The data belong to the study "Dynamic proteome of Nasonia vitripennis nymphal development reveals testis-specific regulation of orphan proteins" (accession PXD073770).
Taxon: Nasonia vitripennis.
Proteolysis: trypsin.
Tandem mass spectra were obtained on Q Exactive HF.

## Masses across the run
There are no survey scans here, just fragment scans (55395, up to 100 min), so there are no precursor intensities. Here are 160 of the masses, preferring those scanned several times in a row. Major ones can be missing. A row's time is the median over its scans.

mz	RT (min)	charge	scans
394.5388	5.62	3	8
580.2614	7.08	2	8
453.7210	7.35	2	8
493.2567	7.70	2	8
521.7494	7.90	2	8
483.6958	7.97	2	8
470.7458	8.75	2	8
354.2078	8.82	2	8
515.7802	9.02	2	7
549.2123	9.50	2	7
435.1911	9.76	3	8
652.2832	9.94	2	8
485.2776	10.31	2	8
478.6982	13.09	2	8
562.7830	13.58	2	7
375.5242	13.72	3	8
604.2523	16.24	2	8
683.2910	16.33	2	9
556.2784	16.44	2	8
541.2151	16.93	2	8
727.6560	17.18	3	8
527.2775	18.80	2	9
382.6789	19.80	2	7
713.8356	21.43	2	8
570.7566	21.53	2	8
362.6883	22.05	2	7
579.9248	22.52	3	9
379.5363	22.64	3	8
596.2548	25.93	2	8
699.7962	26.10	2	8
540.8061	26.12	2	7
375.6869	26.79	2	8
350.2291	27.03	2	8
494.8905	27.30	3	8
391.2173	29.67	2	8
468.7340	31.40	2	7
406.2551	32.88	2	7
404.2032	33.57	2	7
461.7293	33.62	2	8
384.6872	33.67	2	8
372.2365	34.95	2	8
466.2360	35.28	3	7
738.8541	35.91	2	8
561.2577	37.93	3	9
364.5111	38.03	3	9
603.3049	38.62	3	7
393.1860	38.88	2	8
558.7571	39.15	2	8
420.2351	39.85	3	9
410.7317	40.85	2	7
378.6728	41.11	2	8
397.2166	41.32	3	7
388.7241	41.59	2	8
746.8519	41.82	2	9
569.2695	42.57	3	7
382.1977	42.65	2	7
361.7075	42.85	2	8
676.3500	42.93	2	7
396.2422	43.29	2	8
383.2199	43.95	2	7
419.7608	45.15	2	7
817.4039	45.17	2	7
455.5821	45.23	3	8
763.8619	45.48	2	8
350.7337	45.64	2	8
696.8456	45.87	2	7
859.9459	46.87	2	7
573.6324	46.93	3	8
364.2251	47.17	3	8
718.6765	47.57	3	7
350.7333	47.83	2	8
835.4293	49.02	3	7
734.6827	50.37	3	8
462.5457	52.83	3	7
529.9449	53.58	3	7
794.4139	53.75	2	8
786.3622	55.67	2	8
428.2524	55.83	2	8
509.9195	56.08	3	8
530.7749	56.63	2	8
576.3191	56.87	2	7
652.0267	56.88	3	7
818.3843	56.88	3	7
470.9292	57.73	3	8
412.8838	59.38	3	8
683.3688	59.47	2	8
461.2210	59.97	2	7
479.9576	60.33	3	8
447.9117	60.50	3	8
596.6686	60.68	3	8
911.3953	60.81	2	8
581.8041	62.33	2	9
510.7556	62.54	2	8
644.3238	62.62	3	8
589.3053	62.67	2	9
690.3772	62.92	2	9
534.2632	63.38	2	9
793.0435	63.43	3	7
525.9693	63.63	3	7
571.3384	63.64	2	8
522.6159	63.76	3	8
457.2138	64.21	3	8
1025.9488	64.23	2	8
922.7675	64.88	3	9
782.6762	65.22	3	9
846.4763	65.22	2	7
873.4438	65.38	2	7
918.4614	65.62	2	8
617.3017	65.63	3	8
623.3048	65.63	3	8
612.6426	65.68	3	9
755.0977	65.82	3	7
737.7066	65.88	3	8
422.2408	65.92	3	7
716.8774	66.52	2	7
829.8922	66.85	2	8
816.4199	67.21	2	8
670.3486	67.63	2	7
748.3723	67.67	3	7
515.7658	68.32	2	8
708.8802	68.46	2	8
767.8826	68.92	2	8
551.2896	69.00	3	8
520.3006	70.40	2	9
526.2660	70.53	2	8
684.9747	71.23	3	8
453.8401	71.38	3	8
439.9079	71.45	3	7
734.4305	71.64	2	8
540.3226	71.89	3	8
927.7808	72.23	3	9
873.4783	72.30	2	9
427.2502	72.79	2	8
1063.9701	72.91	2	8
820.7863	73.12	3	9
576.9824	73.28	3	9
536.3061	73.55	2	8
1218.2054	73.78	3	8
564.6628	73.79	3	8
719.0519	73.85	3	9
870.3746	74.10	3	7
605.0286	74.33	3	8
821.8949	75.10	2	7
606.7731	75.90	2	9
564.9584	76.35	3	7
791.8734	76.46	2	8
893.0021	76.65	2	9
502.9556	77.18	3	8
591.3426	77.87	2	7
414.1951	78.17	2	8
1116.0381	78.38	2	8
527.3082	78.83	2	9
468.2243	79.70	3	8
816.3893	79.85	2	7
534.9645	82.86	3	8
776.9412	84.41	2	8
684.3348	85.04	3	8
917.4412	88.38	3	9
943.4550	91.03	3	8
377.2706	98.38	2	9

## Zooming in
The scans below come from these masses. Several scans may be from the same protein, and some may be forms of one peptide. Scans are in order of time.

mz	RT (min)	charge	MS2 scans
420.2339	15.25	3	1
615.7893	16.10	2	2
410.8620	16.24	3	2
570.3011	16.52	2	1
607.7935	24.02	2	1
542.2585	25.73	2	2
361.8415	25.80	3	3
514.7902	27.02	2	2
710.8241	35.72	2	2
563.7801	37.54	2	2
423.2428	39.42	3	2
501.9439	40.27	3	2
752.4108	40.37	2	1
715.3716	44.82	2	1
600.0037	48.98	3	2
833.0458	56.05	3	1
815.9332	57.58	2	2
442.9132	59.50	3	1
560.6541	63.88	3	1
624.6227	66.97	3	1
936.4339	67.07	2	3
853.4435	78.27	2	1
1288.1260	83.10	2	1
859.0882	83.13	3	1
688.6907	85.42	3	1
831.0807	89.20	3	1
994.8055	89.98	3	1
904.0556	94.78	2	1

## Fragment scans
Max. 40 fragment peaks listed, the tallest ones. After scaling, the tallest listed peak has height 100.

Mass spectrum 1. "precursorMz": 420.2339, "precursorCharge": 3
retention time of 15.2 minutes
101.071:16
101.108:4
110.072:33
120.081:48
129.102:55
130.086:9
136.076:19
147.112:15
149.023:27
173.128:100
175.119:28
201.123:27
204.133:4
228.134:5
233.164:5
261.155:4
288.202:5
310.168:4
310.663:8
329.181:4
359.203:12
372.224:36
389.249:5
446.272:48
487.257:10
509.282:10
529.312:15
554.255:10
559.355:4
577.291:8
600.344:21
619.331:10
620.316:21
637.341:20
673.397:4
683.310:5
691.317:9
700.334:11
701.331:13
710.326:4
Putative peptide: KSNQQNLGTIR [99%]
Peaks accounted for: 175.119 = y1, 288.202 = y2, 389.249 = y3, 446.272 = y4, 559.355 = y5, 673.397 = y6, 700.334 = b6, 372.224 = y3-17, 683.310 = b6-17, 101.108 = a1, 101.071 = immonium Q

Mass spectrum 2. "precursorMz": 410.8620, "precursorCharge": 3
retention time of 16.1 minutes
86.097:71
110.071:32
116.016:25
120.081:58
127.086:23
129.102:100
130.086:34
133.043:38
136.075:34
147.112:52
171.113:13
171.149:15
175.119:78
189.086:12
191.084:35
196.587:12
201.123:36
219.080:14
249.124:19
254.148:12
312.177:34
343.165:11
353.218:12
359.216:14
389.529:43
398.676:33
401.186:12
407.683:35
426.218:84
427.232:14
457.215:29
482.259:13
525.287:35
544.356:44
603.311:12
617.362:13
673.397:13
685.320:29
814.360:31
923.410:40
Putative peptide: M(+15.99)AVVEC(+57.02)VNHR [99%]
Peaks accounted for: 175.119 = y1, 312.177 = y2, 426.218 = y3, 525.287 = y4, 685.320 = y5, 343.165 = y5^2, 814.360 = y6, 407.683 = y6^2, 457.215 = y7^2, 219.080 = b2, 398.676 = y6-18^2, 254.148 = b3-64, 353.218 = b4-64, 482.259 = b5-64, 191.084 = a2, 389.529 = precursor-64^3, 110.071 = immonium H, 133.043 = immonium C(cam)

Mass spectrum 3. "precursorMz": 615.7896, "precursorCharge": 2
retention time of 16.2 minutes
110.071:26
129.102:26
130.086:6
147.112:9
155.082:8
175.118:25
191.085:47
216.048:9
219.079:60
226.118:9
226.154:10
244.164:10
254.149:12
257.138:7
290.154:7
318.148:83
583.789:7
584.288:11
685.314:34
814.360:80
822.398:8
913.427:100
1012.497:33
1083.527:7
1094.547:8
The same neutral mass as scan 2, at another charge and at about the same time. Recurring here: scan 2's b2, y1, y5 and y6.
Putative peptide: M(+15.99)AVVEC(+57.02)VNHR [99%]
Peaks accounted for: 175.118 = y1, 685.314 = y5, 814.360 = y6, 913.427 = y7, 1012.497 = y8, 1083.527 = y9, 219.079 = b2, 318.148 = b3, 155.082 = b2-64, 254.149 = b3-64, 191.085 = a2, 290.154 = a3, 583.789 = precursor-64^2, 110.071 = immonium H

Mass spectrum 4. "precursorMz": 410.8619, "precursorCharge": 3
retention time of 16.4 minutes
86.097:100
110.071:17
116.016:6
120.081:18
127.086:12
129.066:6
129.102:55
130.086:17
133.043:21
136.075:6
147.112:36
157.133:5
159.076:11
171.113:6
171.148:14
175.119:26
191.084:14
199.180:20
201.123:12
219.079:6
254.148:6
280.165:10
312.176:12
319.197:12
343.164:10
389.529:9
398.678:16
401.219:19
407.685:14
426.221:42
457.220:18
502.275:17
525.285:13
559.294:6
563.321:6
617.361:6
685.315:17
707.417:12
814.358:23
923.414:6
The same precursor as scan 2 and at about the same time. Recurring here: scan 2's y2, y3, y4, y5, y5^2, y6, y6^2 and y7^2.
Putative peptide: M(+15.99)AVVEC(+57.02)VNHR [99%]
Peaks accounted for: 175.119 = y1, 312.176 = y2, 426.221 = y3, 525.285 = y4, 685.315 = y5, 343.164 = y5^2, 814.358 = y6, 407.685 = y6^2, 457.220 = y7^2, 219.079 = b2, 398.678 = y6-18^2, 254.148 = b3-64, 191.084 = a2, 389.529 = precursor-64^3, 110.071 = immonium H, 133.043 = immonium C(cam)

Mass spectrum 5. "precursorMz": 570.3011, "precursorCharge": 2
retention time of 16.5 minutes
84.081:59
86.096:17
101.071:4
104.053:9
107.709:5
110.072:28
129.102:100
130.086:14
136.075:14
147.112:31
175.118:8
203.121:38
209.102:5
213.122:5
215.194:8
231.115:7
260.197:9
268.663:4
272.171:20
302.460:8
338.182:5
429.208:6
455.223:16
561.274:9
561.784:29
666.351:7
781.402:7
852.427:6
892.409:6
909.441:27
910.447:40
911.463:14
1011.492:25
Putative peptide: KTEETYQLK [99%]
Peaks accounted for: 147.112 = y1, 260.197 = y2, 781.402 = y6, 910.447 = y7, 1011.492 = y8, 129.102 = y1-18, 130.086 = y1-17, 213.122 = b2-17, 561.784 = precursor-17^2, 84.081 = immonium K-17, 86.096 = immonium L/I, 101.071 = immonium Q, 136.075 = immonium Y

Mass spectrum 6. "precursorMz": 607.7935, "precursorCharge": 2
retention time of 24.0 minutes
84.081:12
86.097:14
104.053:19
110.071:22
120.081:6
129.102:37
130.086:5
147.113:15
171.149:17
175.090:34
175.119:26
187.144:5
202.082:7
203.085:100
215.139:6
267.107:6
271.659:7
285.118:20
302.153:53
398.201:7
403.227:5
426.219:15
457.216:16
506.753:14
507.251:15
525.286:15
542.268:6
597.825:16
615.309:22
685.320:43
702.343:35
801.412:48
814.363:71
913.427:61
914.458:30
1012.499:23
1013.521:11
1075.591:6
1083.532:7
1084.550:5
Against scan 4, the neutral mass is about 15.99 Da lighter. The peaks in common include that scan's y1, y3, y4, y5, y6 and y7^2. Shifted by that mass: that scan's b2 to 203.085.
Putative peptide: MAVVEC(+57.02)VNHR [99%]
Peaks accounted for: 175.119 = y1, 426.219 = y3, 525.286 = y4, 685.320 = y5, 814.363 = y6, 913.427 = y7, 457.216 = y7^2, 1012.499 = y8, 506.753 = y8^2, 1083.532 = y9, 542.268 = y9^2, 203.085 = b2, 302.153 = b3, 175.090 = a2, 104.053 = immonium M, 110.071 = immonium H, 507.251 = y8^2 M+1

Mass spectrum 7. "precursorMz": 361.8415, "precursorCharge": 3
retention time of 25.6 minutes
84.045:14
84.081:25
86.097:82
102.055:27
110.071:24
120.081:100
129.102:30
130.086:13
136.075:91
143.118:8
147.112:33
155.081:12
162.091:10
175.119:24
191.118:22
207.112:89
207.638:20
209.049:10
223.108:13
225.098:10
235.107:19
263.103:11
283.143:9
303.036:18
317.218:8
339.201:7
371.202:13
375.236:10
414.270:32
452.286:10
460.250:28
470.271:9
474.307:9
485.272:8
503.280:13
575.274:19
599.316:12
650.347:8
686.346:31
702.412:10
Putative peptide: SFYSEVSHK [99%]
Peaks accounted for: 147.112 = y1, 371.202 = y3, 470.271 = y4, 599.316 = y5, 686.346 = y6, 235.107 = b2, 129.102 = y1-18, 130.086 = y1-17, 207.112 = a2, 225.098 = internal SH, 84.045 = immonium E-18, 84.081 = immonium K-17, 102.055 = immonium E, 110.071 = immonium H, 120.081 = immonium F, 136.075 = immonium Y

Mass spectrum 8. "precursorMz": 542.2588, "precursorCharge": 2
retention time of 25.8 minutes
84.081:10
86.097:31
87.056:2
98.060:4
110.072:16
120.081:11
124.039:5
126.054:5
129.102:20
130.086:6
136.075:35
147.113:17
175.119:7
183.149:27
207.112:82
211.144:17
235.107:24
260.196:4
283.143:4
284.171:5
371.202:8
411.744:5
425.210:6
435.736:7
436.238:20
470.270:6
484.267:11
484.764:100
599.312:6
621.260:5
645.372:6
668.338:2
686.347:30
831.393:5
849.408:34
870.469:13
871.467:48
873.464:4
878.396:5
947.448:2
Same neutral mass as scan 7, at another charge and at about the same time. The peaks in common include scan 7's b2, y1, y3, y4, y5 and y6.
Putative peptide: SFYSEVSHK [99%]
Peaks accounted for: 147.113 = y1, 284.171 = y2, 371.202 = y3, 470.270 = y4, 599.312 = y5, 686.347 = y6, 849.408 = y7, 425.210 = y7^2, 235.107 = b2, 129.102 = y1-18, 130.086 = y1-17, 668.338 = y6-18, 831.393 = y7-18, 207.112 = a2, 84.081 = immonium K-17, 110.072 = immonium H, 120.081 = immonium F, 136.075 = immonium Y

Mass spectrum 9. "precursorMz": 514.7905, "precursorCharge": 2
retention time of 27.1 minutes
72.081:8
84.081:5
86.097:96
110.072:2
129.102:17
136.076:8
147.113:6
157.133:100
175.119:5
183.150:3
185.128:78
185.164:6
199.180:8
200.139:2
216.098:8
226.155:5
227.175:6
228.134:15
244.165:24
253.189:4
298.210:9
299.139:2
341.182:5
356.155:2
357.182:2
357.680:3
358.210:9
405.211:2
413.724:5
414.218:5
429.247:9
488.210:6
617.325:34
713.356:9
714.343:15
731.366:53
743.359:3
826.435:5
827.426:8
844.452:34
Putative peptide: ALLNTSANPK [99%]
Peaks accounted for: 147.113 = y1, 244.165 = y2, 358.210 = y3, 429.247 = y4, 617.325 = y6, 731.366 = y7, 844.452 = y8, 185.128 = b2, 298.210 = b3, 129.102 = y1-18, 226.155 = y2-18, 341.182 = y3-17, 713.356 = y7-18, 714.343 = y7-17, 357.182 = y7-18^2, 826.435 = y8-18, 827.426 = y8-17, 413.724 = y8-18^2, 414.218 = y8-17^2, 157.133 = a2, 199.180 = internal LL-28, 200.139 = internal LN-28, 216.098 = internal NT, 227.175 = internal LL, 228.134 = internal LN, 84.081 = immonium K-17, 86.097 = immonium L/I

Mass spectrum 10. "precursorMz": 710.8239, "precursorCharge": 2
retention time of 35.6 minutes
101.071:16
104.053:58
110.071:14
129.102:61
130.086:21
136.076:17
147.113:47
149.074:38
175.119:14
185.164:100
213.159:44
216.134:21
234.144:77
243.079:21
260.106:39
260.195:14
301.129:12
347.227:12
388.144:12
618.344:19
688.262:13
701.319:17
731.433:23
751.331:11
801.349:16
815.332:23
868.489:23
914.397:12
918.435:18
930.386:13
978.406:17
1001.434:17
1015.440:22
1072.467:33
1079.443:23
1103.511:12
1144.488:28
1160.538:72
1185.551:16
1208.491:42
Putative peptide: VIETYNYM(+15.99)SER [95%]
Peaks accounted for: 175.119 = y1, 815.332 = y6, 978.406 = y7, 1079.443 = y8, 1208.491 = y9, 213.159 = b2, 751.331 = y6-64, 914.397 = y7-64, 1015.440 = y8-64, 1144.488 = y9-64, 185.164 = a2, 104.053 = immonium M, 136.076 = immonium Y

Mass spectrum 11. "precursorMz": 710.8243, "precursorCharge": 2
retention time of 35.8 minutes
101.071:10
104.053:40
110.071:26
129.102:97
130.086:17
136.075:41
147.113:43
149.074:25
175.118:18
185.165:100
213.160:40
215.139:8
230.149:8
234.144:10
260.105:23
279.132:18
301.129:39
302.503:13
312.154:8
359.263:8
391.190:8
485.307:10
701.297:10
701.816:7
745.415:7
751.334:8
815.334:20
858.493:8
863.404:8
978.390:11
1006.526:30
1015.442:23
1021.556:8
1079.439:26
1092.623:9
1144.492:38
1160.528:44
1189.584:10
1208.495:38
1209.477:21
The same precursor as scan 10 and at about the same time. Recurring here: that scan's b2, y1, y6, y7, y8 and y9.
Putative peptide: VIETYNYM(+15.99)SER [99%]
Peaks accounted for: 175.118 = y1, 391.190 = y3, 701.297 = y5, 815.334 = y6, 978.390 = y7, 1079.439 = y8, 1208.495 = y9, 213.160 = b2, 751.334 = y6-64, 1015.442 = y8-64, 1144.492 = y9-64, 185.165 = a2, 701.816 = precursor-18^2, 104.053 = immonium M, 136.075 = immonium Y

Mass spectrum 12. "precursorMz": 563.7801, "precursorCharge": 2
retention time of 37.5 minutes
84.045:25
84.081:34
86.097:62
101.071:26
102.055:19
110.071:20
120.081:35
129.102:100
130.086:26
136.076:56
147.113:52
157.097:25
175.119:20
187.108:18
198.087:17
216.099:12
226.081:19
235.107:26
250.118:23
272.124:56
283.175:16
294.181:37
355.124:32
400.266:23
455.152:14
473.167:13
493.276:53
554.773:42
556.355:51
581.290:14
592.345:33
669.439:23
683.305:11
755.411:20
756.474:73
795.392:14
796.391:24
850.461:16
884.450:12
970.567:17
Putative peptide: QNEYVAQFK [99%]
Peaks accounted for: 147.113 = y1, 294.181 = y2, 493.276 = y4, 592.345 = y5, 755.411 = y6, 884.450 = y7, 129.102 = y1-18, 130.086 = y1-17, 226.081 = b2-17, 355.124 = b3-17, 101.071 = a1, 554.773 = precursor-18^2, 84.045 = immonium E-18, 84.081 = immonium K-17, 102.055 = immonium E, 120.081 = immonium F, 136.076 = immonium Y
Probably co-isolated: GVDVSLGVPKR, charge 2, m/z 563.83; its peaks: 157.097 = b2, 175.119 = y1, 272.124 = b3, 400.266 = y3, 556.355 = y5, 669.439 = y6, 756.474 = y7, 970.567 = y9

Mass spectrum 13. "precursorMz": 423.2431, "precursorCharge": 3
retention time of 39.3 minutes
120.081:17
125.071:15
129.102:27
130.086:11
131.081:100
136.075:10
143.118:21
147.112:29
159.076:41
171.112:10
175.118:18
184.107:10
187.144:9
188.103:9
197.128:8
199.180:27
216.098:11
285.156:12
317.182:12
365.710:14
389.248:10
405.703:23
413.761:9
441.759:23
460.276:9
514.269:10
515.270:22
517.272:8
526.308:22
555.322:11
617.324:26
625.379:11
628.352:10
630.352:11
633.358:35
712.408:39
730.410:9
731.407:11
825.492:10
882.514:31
Putative peptide: SAGGIGLSVHTIR [99%]
Peaks accounted for: 175.118 = y1, 389.248 = y3, 526.308 = y4, 625.379 = y5, 712.408 = y6, 825.492 = y7, 882.514 = y8, 441.759 = y8^2, 555.322 = y11^2, 159.076 = b2, 216.098 = b3, 131.081 = a2, 188.103 = a3, 143.118 = internal GI-28, 171.112 = internal GI, 285.156 = internal GGIG

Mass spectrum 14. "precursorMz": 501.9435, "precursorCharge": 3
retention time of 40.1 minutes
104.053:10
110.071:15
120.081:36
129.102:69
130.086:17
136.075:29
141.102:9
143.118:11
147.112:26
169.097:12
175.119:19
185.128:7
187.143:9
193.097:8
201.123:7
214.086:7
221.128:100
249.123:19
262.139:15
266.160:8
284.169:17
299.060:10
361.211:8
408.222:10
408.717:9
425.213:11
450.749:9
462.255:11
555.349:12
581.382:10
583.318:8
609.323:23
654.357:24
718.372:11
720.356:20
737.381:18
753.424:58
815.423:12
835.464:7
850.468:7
Putative peptide: TKPAANALQFTVDK [99%]
Peaks accounted for: 147.112 = y1, 262.139 = y2, 361.211 = y3, 462.255 = y4, 609.323 = y5, 737.381 = y6, 850.468 = y7, 583.318 = b6, 654.357 = b7, 129.102 = y1-18, 130.086 = y1-17, 720.356 = y6-17, 425.213 = internal PAANA, 120.081 = immonium F

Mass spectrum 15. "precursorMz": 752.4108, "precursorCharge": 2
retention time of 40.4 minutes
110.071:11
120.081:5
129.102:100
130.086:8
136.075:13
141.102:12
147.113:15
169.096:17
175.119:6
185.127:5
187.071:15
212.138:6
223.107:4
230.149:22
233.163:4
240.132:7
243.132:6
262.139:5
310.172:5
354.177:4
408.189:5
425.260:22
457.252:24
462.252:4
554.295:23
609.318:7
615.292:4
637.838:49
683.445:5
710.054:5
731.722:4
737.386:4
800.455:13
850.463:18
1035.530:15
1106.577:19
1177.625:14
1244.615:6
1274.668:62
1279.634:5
Same neutral mass as scan 14, in a different charge state and at about the same time. Shared peaks include scan 14's y1, y2, y4, y5, y6 and y7.
Putative peptide: TKPAANALQFTVDK [99%]
Peaks accounted for: 147.113 = y1, 262.139 = y2, 462.252 = y4, 609.318 = y5, 737.386 = y6, 850.463 = y7, 1035.530 = y9, 1106.577 = y10, 1177.625 = y11, 1274.668 = y12, 637.838 = y12^2, 230.149 = b2, 129.102 = y1-18, 130.086 = y1-17, 212.138 = b2-18, 310.172 = b3-17, 141.102 = internal PA-28, 169.096 = internal PA, 185.127 = internal AL, 240.132 = internal PAA, 354.177 = internal PAAN, 120.081 = immonium F

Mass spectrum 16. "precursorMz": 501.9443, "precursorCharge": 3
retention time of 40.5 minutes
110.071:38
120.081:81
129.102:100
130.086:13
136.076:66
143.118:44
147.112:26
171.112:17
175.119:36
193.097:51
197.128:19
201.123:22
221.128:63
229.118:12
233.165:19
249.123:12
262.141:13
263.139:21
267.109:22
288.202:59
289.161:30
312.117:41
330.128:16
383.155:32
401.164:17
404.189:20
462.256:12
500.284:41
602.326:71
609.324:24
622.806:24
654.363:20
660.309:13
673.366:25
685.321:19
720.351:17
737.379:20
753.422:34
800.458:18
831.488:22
Same precursor as scan 14 and at about the same time. The peaks in common include scan 14's b7, y1, y2, y4, y5 and y6.
Putative peptide: TKPAANALQFTVDK [90%]
Peaks accounted for: 147.112 = y1, 262.141 = y2, 462.256 = y4, 609.324 = y5, 737.379 = y6, 654.363 = b7, 129.102 = y1-18, 130.086 = y1-17, 720.351 = y6-17, 120.081 = immonium F

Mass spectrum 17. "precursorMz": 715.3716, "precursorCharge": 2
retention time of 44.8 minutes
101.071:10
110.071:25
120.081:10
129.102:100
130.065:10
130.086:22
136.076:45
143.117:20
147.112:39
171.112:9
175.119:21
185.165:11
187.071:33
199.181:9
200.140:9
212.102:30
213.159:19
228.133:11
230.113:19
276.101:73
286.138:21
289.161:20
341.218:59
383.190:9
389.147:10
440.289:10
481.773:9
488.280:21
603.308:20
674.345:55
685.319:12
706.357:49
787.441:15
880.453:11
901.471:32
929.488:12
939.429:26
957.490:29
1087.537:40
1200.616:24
Putative peptide: QTLGENIADNGGLK [90%]
Peaks accounted for: 147.112 = y1, 488.280 = y5, 603.308 = y6, 674.345 = y7, 901.471 = y9, 1087.537 = y11, 1200.616 = y12, 230.113 = b2, 129.102 = y1-18, 130.086 = y1-17, 212.102 = b2-18, 383.190 = b4-17, 101.071 = a1, 706.357 = precursor-18^2, 228.133 = internal GGL

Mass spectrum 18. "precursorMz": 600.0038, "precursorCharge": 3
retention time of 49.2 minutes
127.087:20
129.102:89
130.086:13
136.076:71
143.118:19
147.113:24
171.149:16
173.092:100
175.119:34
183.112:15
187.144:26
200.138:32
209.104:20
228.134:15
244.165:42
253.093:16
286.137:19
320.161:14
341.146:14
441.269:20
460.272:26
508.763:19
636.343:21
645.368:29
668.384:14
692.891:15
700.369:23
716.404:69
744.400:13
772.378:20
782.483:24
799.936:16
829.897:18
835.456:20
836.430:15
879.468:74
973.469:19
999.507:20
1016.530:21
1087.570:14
Putative peptide: KADVILAAHYASQAALR [99%]
Peaks accounted for: 175.119 = y1, 645.368 = y6, 716.404 = y7, 879.468 = y8, 1016.530 = y9, 508.763 = y9^2, 1087.570 = y10, 636.343 = y12^2, 692.891 = y13^2, 799.936 = y15^2, 835.456 = y16^2, 200.138 = b2, 782.483 = b8, 460.272 = b9^2, 999.507 = y9-17, 183.112 = b2-17, 209.104 = internal AH, 286.137 = internal ADV, 441.269 = internal DVIL, 136.076 = immonium Y

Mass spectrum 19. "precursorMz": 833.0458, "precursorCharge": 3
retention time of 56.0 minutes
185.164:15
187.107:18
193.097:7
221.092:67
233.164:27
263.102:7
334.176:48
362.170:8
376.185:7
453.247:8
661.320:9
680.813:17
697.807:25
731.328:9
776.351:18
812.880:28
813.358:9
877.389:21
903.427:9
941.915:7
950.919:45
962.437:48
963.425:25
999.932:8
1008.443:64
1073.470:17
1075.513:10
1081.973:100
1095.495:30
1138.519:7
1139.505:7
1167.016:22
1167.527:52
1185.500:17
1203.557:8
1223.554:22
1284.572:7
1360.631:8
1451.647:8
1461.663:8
Putative peptide: no confident match

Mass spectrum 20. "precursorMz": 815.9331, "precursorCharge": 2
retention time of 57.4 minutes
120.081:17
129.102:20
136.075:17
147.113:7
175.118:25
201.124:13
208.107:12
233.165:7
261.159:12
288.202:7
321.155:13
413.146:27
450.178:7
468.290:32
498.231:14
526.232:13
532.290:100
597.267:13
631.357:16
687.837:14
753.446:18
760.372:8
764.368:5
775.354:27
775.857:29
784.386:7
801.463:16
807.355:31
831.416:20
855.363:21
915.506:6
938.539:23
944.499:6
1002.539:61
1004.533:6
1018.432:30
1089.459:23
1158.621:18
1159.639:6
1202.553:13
Putative peptide: ISGTNGVSNGLVPM(+15.99)IR [99%]
Peaks accounted for: 175.118 = y1, 288.202 = y2, 532.290 = y4, 631.357 = y5, 801.463 = y7, 915.506 = y8, 1002.539 = y9, 1158.621 = y11, 201.124 = b2, 468.290 = y4-64, 938.539 = y9-64
Probably co-isolated: QPGM(+15.99)LAYYEIC(+57.02)DR, charge 2, m/z 816.36; its peaks: 450.178 = y3, 855.363 = y6, 1018.432 = y7, 1089.459 = y8, 1202.553 = y9

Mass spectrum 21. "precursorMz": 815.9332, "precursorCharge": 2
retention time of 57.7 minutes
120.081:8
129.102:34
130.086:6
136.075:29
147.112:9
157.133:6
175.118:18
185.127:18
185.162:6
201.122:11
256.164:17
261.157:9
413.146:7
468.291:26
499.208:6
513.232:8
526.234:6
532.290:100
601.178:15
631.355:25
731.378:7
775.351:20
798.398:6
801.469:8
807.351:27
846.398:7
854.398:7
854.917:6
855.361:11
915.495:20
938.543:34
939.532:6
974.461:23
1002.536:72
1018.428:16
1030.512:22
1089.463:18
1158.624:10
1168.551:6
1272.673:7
The same precursor as scan 20 and at about the same time. Recurring here: that scan's b2, y1, y4, y5, y7, y8, y9 and y11.
Putative peptide: ISGTNGVSNGLVPM(+15.99)IR [99%]
Peaks accounted for: 175.118 = y1, 532.290 = y4, 631.355 = y5, 801.469 = y7, 915.495 = y8, 1002.536 = y9, 1158.624 = y11, 1272.673 = y12, 201.122 = b2, 468.291 = y4-64, 938.543 = y9-64, 513.232 = b6-17

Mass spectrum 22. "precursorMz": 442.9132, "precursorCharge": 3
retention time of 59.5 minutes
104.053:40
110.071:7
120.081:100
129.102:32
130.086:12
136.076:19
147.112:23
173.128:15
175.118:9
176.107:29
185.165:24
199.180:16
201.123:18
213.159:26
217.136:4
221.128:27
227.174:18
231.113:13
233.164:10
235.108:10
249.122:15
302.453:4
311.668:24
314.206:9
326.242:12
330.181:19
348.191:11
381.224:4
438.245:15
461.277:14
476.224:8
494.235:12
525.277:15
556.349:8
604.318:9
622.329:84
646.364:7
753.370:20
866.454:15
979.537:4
Putative peptide: FTVLLMPSGPHK [99%]
Peaks accounted for: 147.112 = y1, 381.224 = y3, 438.245 = y4, 525.277 = y5, 622.329 = y6, 311.668 = y6^2, 753.370 = y7, 866.454 = y8, 979.537 = y9, 249.122 = b2, 348.191 = b3, 461.277 = b4, 129.102 = y1-18, 130.086 = y1-17, 604.318 = y6-18, 231.113 = b2-18, 330.181 = b3-18, 556.349 = b5-18, 221.128 = a2, 173.128 = internal TV-28, 185.165 = internal VL-28, 199.180 = internal LL-28, 201.123 = internal TV, 213.159 = internal VL, 227.174 = internal LL, 314.206 = internal TVL, 326.242 = internal VLL, 476.224 = internal PSGPH, 104.053 = immonium M, 110.071 = immonium H, 120.081 = immonium F

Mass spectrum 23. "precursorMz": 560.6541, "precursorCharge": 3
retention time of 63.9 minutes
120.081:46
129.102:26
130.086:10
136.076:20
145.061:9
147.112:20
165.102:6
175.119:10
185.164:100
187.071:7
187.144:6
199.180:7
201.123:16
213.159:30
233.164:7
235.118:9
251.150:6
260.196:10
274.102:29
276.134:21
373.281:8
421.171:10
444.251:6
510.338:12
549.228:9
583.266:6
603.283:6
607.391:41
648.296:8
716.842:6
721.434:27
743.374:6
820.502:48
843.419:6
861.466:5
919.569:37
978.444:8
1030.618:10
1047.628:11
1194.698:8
Putative peptide: VLSGEFQVVNPHLLK [99%]
Peaks accounted for: 147.112 = y1, 260.196 = y2, 373.281 = y3, 187.144 = y3^2, 510.338 = y4, 607.391 = y5, 721.434 = y6, 820.502 = y7, 919.569 = y8, 1047.628 = y9, 1194.698 = y10, 213.159 = b2, 129.102 = y1-18, 130.086 = y1-17, 743.374 = b7-18, 843.419 = b8-17, 185.164 = a2, 145.061 = internal SG, 187.071 = internal GE, 201.123 = internal LS, 235.118 = internal PH, 251.150 = internal HL, 274.102 = internal SGE, 276.134 = internal FQ, 421.171 = internal SGEF, 120.081 = immonium F

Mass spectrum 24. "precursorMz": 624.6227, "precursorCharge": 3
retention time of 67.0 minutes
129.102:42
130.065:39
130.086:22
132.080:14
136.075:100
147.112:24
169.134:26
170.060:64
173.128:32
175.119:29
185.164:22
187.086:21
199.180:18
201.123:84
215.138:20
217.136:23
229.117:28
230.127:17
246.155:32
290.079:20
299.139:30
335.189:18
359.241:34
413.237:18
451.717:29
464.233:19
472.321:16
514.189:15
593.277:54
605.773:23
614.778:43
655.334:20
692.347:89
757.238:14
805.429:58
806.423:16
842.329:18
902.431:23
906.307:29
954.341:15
Putative peptide: EIC(+57.02)EYGDSLLVEETSK [90%]
Peaks accounted for: 147.112 = y1, 335.189 = y3, 464.233 = y4, 593.277 = y5, 692.347 = y6, 805.429 = y7, 954.341 = b8, 129.102 = y1-18, 130.086 = y1-17, 514.189 = b4-18, 215.138 = a2, 136.075 = immonium Y

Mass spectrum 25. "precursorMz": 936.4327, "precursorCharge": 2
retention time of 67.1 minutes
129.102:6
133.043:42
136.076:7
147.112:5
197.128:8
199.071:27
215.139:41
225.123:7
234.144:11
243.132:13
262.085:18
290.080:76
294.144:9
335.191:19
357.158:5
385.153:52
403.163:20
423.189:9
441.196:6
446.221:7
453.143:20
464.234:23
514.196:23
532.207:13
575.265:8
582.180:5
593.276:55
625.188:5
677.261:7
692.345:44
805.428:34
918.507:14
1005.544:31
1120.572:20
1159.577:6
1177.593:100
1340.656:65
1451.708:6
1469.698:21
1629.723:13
Same neutral mass as scan 24, at another charge and at about the same time. The peaks in common include that scan's y1, y3, y4, y5, y6 and y7.
Putative peptide: EIC(+57.02)EYGDSLLVEETSK [99%]
Peaks accounted for: 147.112 = y1, 234.144 = y2, 335.191 = y3, 464.234 = y4, 593.276 = y5, 692.345 = y6, 805.428 = y7, 918.507 = y8, 1005.544 = y9, 1120.572 = y10, 1177.593 = y11, 1340.656 = y12, 1469.698 = y13, 1629.723 = y14, 243.132 = b2, 403.163 = b3, 532.207 = b4, 129.102 = y1-18, 446.221 = y4-18, 575.265 = y5-18, 1159.577 = y11-18, 225.123 = b2-18, 385.153 = b3-18, 514.196 = b4-18, 677.261 = b5-18, 215.139 = a2, 262.085 = internal C(+57.02)E-28, 290.080 = internal C(+57.02)E, 453.143 = internal C(+57.02)EY, 133.043 = immonium C(cam), 136.076 = immonium Y

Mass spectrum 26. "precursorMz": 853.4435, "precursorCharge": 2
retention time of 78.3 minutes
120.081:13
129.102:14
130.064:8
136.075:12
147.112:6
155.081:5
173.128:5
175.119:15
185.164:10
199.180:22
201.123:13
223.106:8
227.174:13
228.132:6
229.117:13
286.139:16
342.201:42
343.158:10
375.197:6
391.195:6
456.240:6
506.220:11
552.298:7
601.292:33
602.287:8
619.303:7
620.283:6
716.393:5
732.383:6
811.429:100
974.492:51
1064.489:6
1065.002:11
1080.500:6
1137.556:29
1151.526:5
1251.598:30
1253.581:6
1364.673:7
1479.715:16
Putative peptide: IIDLNYYPIPEAER [99%]
Peaks accounted for: 175.119 = y1, 375.197 = y3, 601.292 = y5, 811.429 = y7, 974.492 = y8, 1137.556 = y9, 1251.598 = y10, 1364.673 = y11, 1479.715 = y12, 227.174 = b2, 342.201 = b3, 552.298 = b5-17, 199.180 = a2, 201.123 = internal ID-28, 228.132 = internal LN, 229.117 = internal ID, 343.158 = internal DLN, 391.195 = internal LNY, 506.220 = internal DLNY, 136.075 = immonium Y

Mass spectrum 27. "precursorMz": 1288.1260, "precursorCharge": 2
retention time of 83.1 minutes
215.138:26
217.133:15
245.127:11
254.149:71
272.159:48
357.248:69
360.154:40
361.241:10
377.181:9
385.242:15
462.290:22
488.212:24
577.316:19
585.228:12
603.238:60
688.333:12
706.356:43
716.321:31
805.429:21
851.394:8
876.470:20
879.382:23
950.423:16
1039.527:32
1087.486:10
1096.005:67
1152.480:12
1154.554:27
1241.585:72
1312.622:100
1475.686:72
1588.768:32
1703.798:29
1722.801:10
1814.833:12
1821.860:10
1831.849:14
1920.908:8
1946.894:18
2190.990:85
Putative peptide: ITGIPFDQDLYASDYAVEDTTLK [99%]
Peaks accounted for: 361.241 = y3, 462.290 = y4, 577.316 = y5, 706.356 = y6, 805.429 = y7, 876.470 = y8, 1039.527 = y9, 1154.554 = y10, 1241.585 = y11, 1312.622 = y12, 1475.686 = y13, 1588.768 = y14, 1703.798 = y15, 1831.849 = y16, 1946.894 = y17, 2190.990 = y19, 1096.005 = y19^2, 215.138 = b2, 272.159 = b3, 385.242 = b4, 1814.833 = y16-17, 1087.486 = y19-17^2, 254.149 = b3-18, 357.248 = a4, 217.133 = internal PF-28, 245.127 = internal PF, 360.154 = internal PFD, 488.212 = internal PFDQ, 603.238 = internal PFDQD, 716.321 = internal PFDQDL

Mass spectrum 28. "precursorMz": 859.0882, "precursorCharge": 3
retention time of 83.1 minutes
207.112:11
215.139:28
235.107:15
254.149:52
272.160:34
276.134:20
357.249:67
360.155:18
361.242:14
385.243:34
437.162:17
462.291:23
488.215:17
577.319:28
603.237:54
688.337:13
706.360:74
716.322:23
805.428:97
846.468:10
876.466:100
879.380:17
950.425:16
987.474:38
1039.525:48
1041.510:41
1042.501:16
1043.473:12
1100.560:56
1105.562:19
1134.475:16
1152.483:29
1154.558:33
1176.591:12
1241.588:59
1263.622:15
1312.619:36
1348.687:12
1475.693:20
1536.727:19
Same neutral mass as scan 27, at another charge and at about the same time. The peaks in common include that scan's y6, y7, y8, y9, y10, y11, y12 and y13.
Putative peptide: ITGIPFDQDLYASDYAVEDTTLK [99%]
Peaks accounted for: 361.242 = y3, 462.291 = y4, 577.319 = y5, 706.360 = y6, 805.428 = y7, 876.466 = y8, 1039.525 = y9, 1154.558 = y10, 1241.588 = y11, 1312.619 = y12, 1475.693 = y13, 215.139 = b2, 272.160 = b3, 385.243 = b4, 987.474 = b9, 1100.560 = b10, 1263.622 = b11, 1536.727 = b14, 254.149 = b3-18, 357.249 = a4, 207.112 = internal YA-28, 235.107 = internal YA, 360.155 = internal PFD, 488.215 = internal PFDQ, 603.237 = internal PFDQD, 716.322 = internal PFDQDL

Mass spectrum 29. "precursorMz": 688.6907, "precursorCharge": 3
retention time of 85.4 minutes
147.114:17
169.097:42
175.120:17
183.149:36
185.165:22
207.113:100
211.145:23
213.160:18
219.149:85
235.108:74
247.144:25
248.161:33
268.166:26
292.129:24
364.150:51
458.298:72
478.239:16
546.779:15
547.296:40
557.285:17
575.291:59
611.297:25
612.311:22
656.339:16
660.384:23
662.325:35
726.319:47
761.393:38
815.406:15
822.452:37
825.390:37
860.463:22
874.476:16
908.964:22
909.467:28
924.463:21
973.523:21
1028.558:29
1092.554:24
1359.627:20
Putative peptide: VFSDVMSDLHFVIDPITK as its M+1 isotope [60%]; alternatively another sequence or form [40%]
Peaks accounted for: 147.114 = y1, 248.161 = y2, 458.298 = y4, 908.964 = y16^2, 247.144 = b2, 219.149 = a2, 909.467 = y16^2 M+1

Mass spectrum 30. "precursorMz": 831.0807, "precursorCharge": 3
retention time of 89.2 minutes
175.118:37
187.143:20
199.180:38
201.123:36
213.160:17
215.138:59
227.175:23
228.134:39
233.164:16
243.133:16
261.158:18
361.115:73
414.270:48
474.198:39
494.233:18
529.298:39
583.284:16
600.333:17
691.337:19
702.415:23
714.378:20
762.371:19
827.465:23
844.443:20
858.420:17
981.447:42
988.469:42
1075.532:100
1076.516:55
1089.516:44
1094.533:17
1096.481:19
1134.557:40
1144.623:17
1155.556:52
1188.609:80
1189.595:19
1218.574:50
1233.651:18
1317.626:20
Putative peptide: ELWTAILMSQVETGTPYM(+15.99)LYK as its M+1 isotope [85%]; alternatively another sequence or form [15%]
Peaks accounted for: 988.469 = y8, 1089.516 = y9, 1218.574 = y10, 1317.626 = y11, 243.133 = b2, 714.378 = b6, 827.465 = b7, 583.284 = b5-18, 215.138 = a2

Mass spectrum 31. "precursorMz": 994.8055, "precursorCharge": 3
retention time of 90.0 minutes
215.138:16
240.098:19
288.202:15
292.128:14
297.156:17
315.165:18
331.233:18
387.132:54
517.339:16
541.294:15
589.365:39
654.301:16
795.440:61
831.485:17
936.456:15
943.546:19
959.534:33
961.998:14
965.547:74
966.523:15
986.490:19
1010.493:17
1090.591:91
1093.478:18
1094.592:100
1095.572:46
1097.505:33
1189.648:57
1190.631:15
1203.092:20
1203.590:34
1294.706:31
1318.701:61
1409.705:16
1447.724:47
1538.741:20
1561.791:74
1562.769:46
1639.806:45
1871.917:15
Putative peptide: QQM(+15.99)SSC(+57.02)FLLTMTEDSIEGIYDTLKR [90%]
Peaks accounted for: 517.339 = y4, 795.440 = y6, 965.547 = y8, 1094.592 = y9, 1294.706 = y11, 1409.705 = y12, 1538.741 = y13, 1639.806 = y14, 1871.917 = y16, 936.456 = y16^2, 1203.092 = y20^2, 1189.648 = y10-18, 1190.631 = y10-17, 240.098 = b2-17, 387.132 = b3-17, 1093.478 = b9-18, 215.138 = internal LT, 1203.590 = y20^2 M+1
Probably co-isolated: VNTLNEEVMQEISTILR, charge 2, m/z 995.03; its peaks: 288.202 = y2, 315.165 = b3, 589.365 = y5, 1090.591 = y9, 1318.701 = y11, 1561.791 = y13

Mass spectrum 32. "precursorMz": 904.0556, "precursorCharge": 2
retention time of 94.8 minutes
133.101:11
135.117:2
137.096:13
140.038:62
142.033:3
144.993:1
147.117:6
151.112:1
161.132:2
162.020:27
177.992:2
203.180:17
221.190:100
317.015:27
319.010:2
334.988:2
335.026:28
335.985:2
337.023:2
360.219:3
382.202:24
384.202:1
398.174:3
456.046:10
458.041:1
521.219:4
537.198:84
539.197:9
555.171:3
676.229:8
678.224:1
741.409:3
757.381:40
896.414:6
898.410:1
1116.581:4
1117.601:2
Putative peptide: no peptide assigned

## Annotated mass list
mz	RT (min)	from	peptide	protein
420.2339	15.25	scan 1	KSNQQNLGTIR	Ribonucleoside-diphosphate reductase (A0A7M7PXA7)
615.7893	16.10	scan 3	M(+15.99)AVVEC(+57.02)VNHR	Peptidase M24 domain-containing protein (A0A7M7Q978)
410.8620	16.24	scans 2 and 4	M(+15.99)AVVEC(+57.02)VNHR	Peptidase M24 domain-containing protein (A0A7M7Q978)
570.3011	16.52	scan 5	KTEETYQLK	Peptidase M24 domain-containing protein (A0A7M7Q978)
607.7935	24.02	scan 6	MAVVEC(+57.02)VNHR	Peptidase M24 domain-containing protein (A0A7M7Q978)
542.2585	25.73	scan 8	SFYSEVSHK	Peptidase M24 domain-containing protein (A0A7M7Q978)
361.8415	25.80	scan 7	SFYSEVSHK	Peptidase M24 domain-containing protein (A0A7M7Q978)
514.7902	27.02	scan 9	ALLNTSANPK	Peptidase M24 domain-containing protein (A0A7M7Q978)
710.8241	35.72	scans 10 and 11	VIETYNYM(+15.99)SER	Ribonucleoside-diphosphate reductase (A0A7M7PXA7)
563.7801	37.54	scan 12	QNEYVAQFK	Peptidase M24 domain-containing protein (A0A7M7Q978)
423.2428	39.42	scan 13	SAGGIGLSVHTIR	Ribonucleoside-diphosphate reductase (A0A7M7PXA7)
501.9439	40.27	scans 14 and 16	TKPAANALQFTVDK	Ribonucleoside-diphosphate reductase (A0A7M7PXA7)
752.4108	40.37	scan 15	TKPAANALQFTVDK	Ribonucleoside-diphosphate reductase (A0A7M7PXA7)
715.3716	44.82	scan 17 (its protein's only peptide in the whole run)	QTLGENIADNGGLK	Endothelin-converting enzyme 1 (A0A7M7H724) (rests on one peptide)
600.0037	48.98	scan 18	KADVILAAHYASQAALR	Peptidase M24 domain-containing protein (A0A7M7Q978)
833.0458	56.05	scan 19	unknown	-
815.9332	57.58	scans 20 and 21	ISGTNGVSNGLVPM(+15.99)IR	Ribonucleoside-diphosphate reductase (A0A7M7PXA7)
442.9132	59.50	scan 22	FTVLLMPSGPHK	Peptidase M24 domain-containing protein (A0A7M7Q978)
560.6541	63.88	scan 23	VLSGEFQVVNPHLLK	Ribonucleoside-diphosphate reductase (A0A7M7PXA7)
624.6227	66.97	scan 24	EIC(+57.02)EYGDSLLVEETSK	Peptidase M24 domain-containing protein (A0A7M7Q978)
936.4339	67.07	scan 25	EIC(+57.02)EYGDSLLVEETSK	Peptidase M24 domain-containing protein (A0A7M7Q978)
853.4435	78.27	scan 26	IIDLNYYPIPEAER	Ribonucleoside-diphosphate reductase (A0A7M7PXA7)
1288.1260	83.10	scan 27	ITGIPFDQDLYASDYAVEDTTLK	Peptidase M24 domain-containing protein (A0A7M7Q978)
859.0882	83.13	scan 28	ITGIPFDQDLYASDYAVEDTTLK	Peptidase M24 domain-containing protein (A0A7M7Q978)
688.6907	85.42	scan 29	VFSDVMSDLHFVIDPITK as its M+1 isotope (uncertain)	Ribonucleoside-diphosphate reductase (A0A7M7PXA7), if the peptide is right
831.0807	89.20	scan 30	ELWTAILMSQVETGTPYM(+15.99)LYK as its M+1 isotope	Ribonucleoside-diphosphate reductase (A0A7M7PXA7)
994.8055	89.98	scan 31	QQM(+15.99)SSC(+57.02)FLLTMTEDSIEGIYDTLKR	Ribonucleoside-diphosphate reductase (A0A7M7PXA7)
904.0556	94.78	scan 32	unknown	-

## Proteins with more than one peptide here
- Scans 1, 10, 11, 13, 14, 15, 16, 20, 21, 23, 26, 30 and 31: 9 peptides of Ribonucleoside-diphosphate reductase (A0A7M7PXA7). These scans cover residues 192-202, 219-243, 250-262, 268-283, 394-414, 420-430, 487-500, 636-650 and 748-761 of its 806 residues. Scan 29 may belong here too.
- Scans 2, 3, 4, 5, 6, 7, 8, 9, 12, 18, 22, 24, 25, 27 and 28: 9 peptides of Peptidase M24 domain-containing protein (A0A7M7Q978). These scans cover residues 46-61, 138-154, 248-256, 262-270, 289-298 and 310-363 of its 384 residues.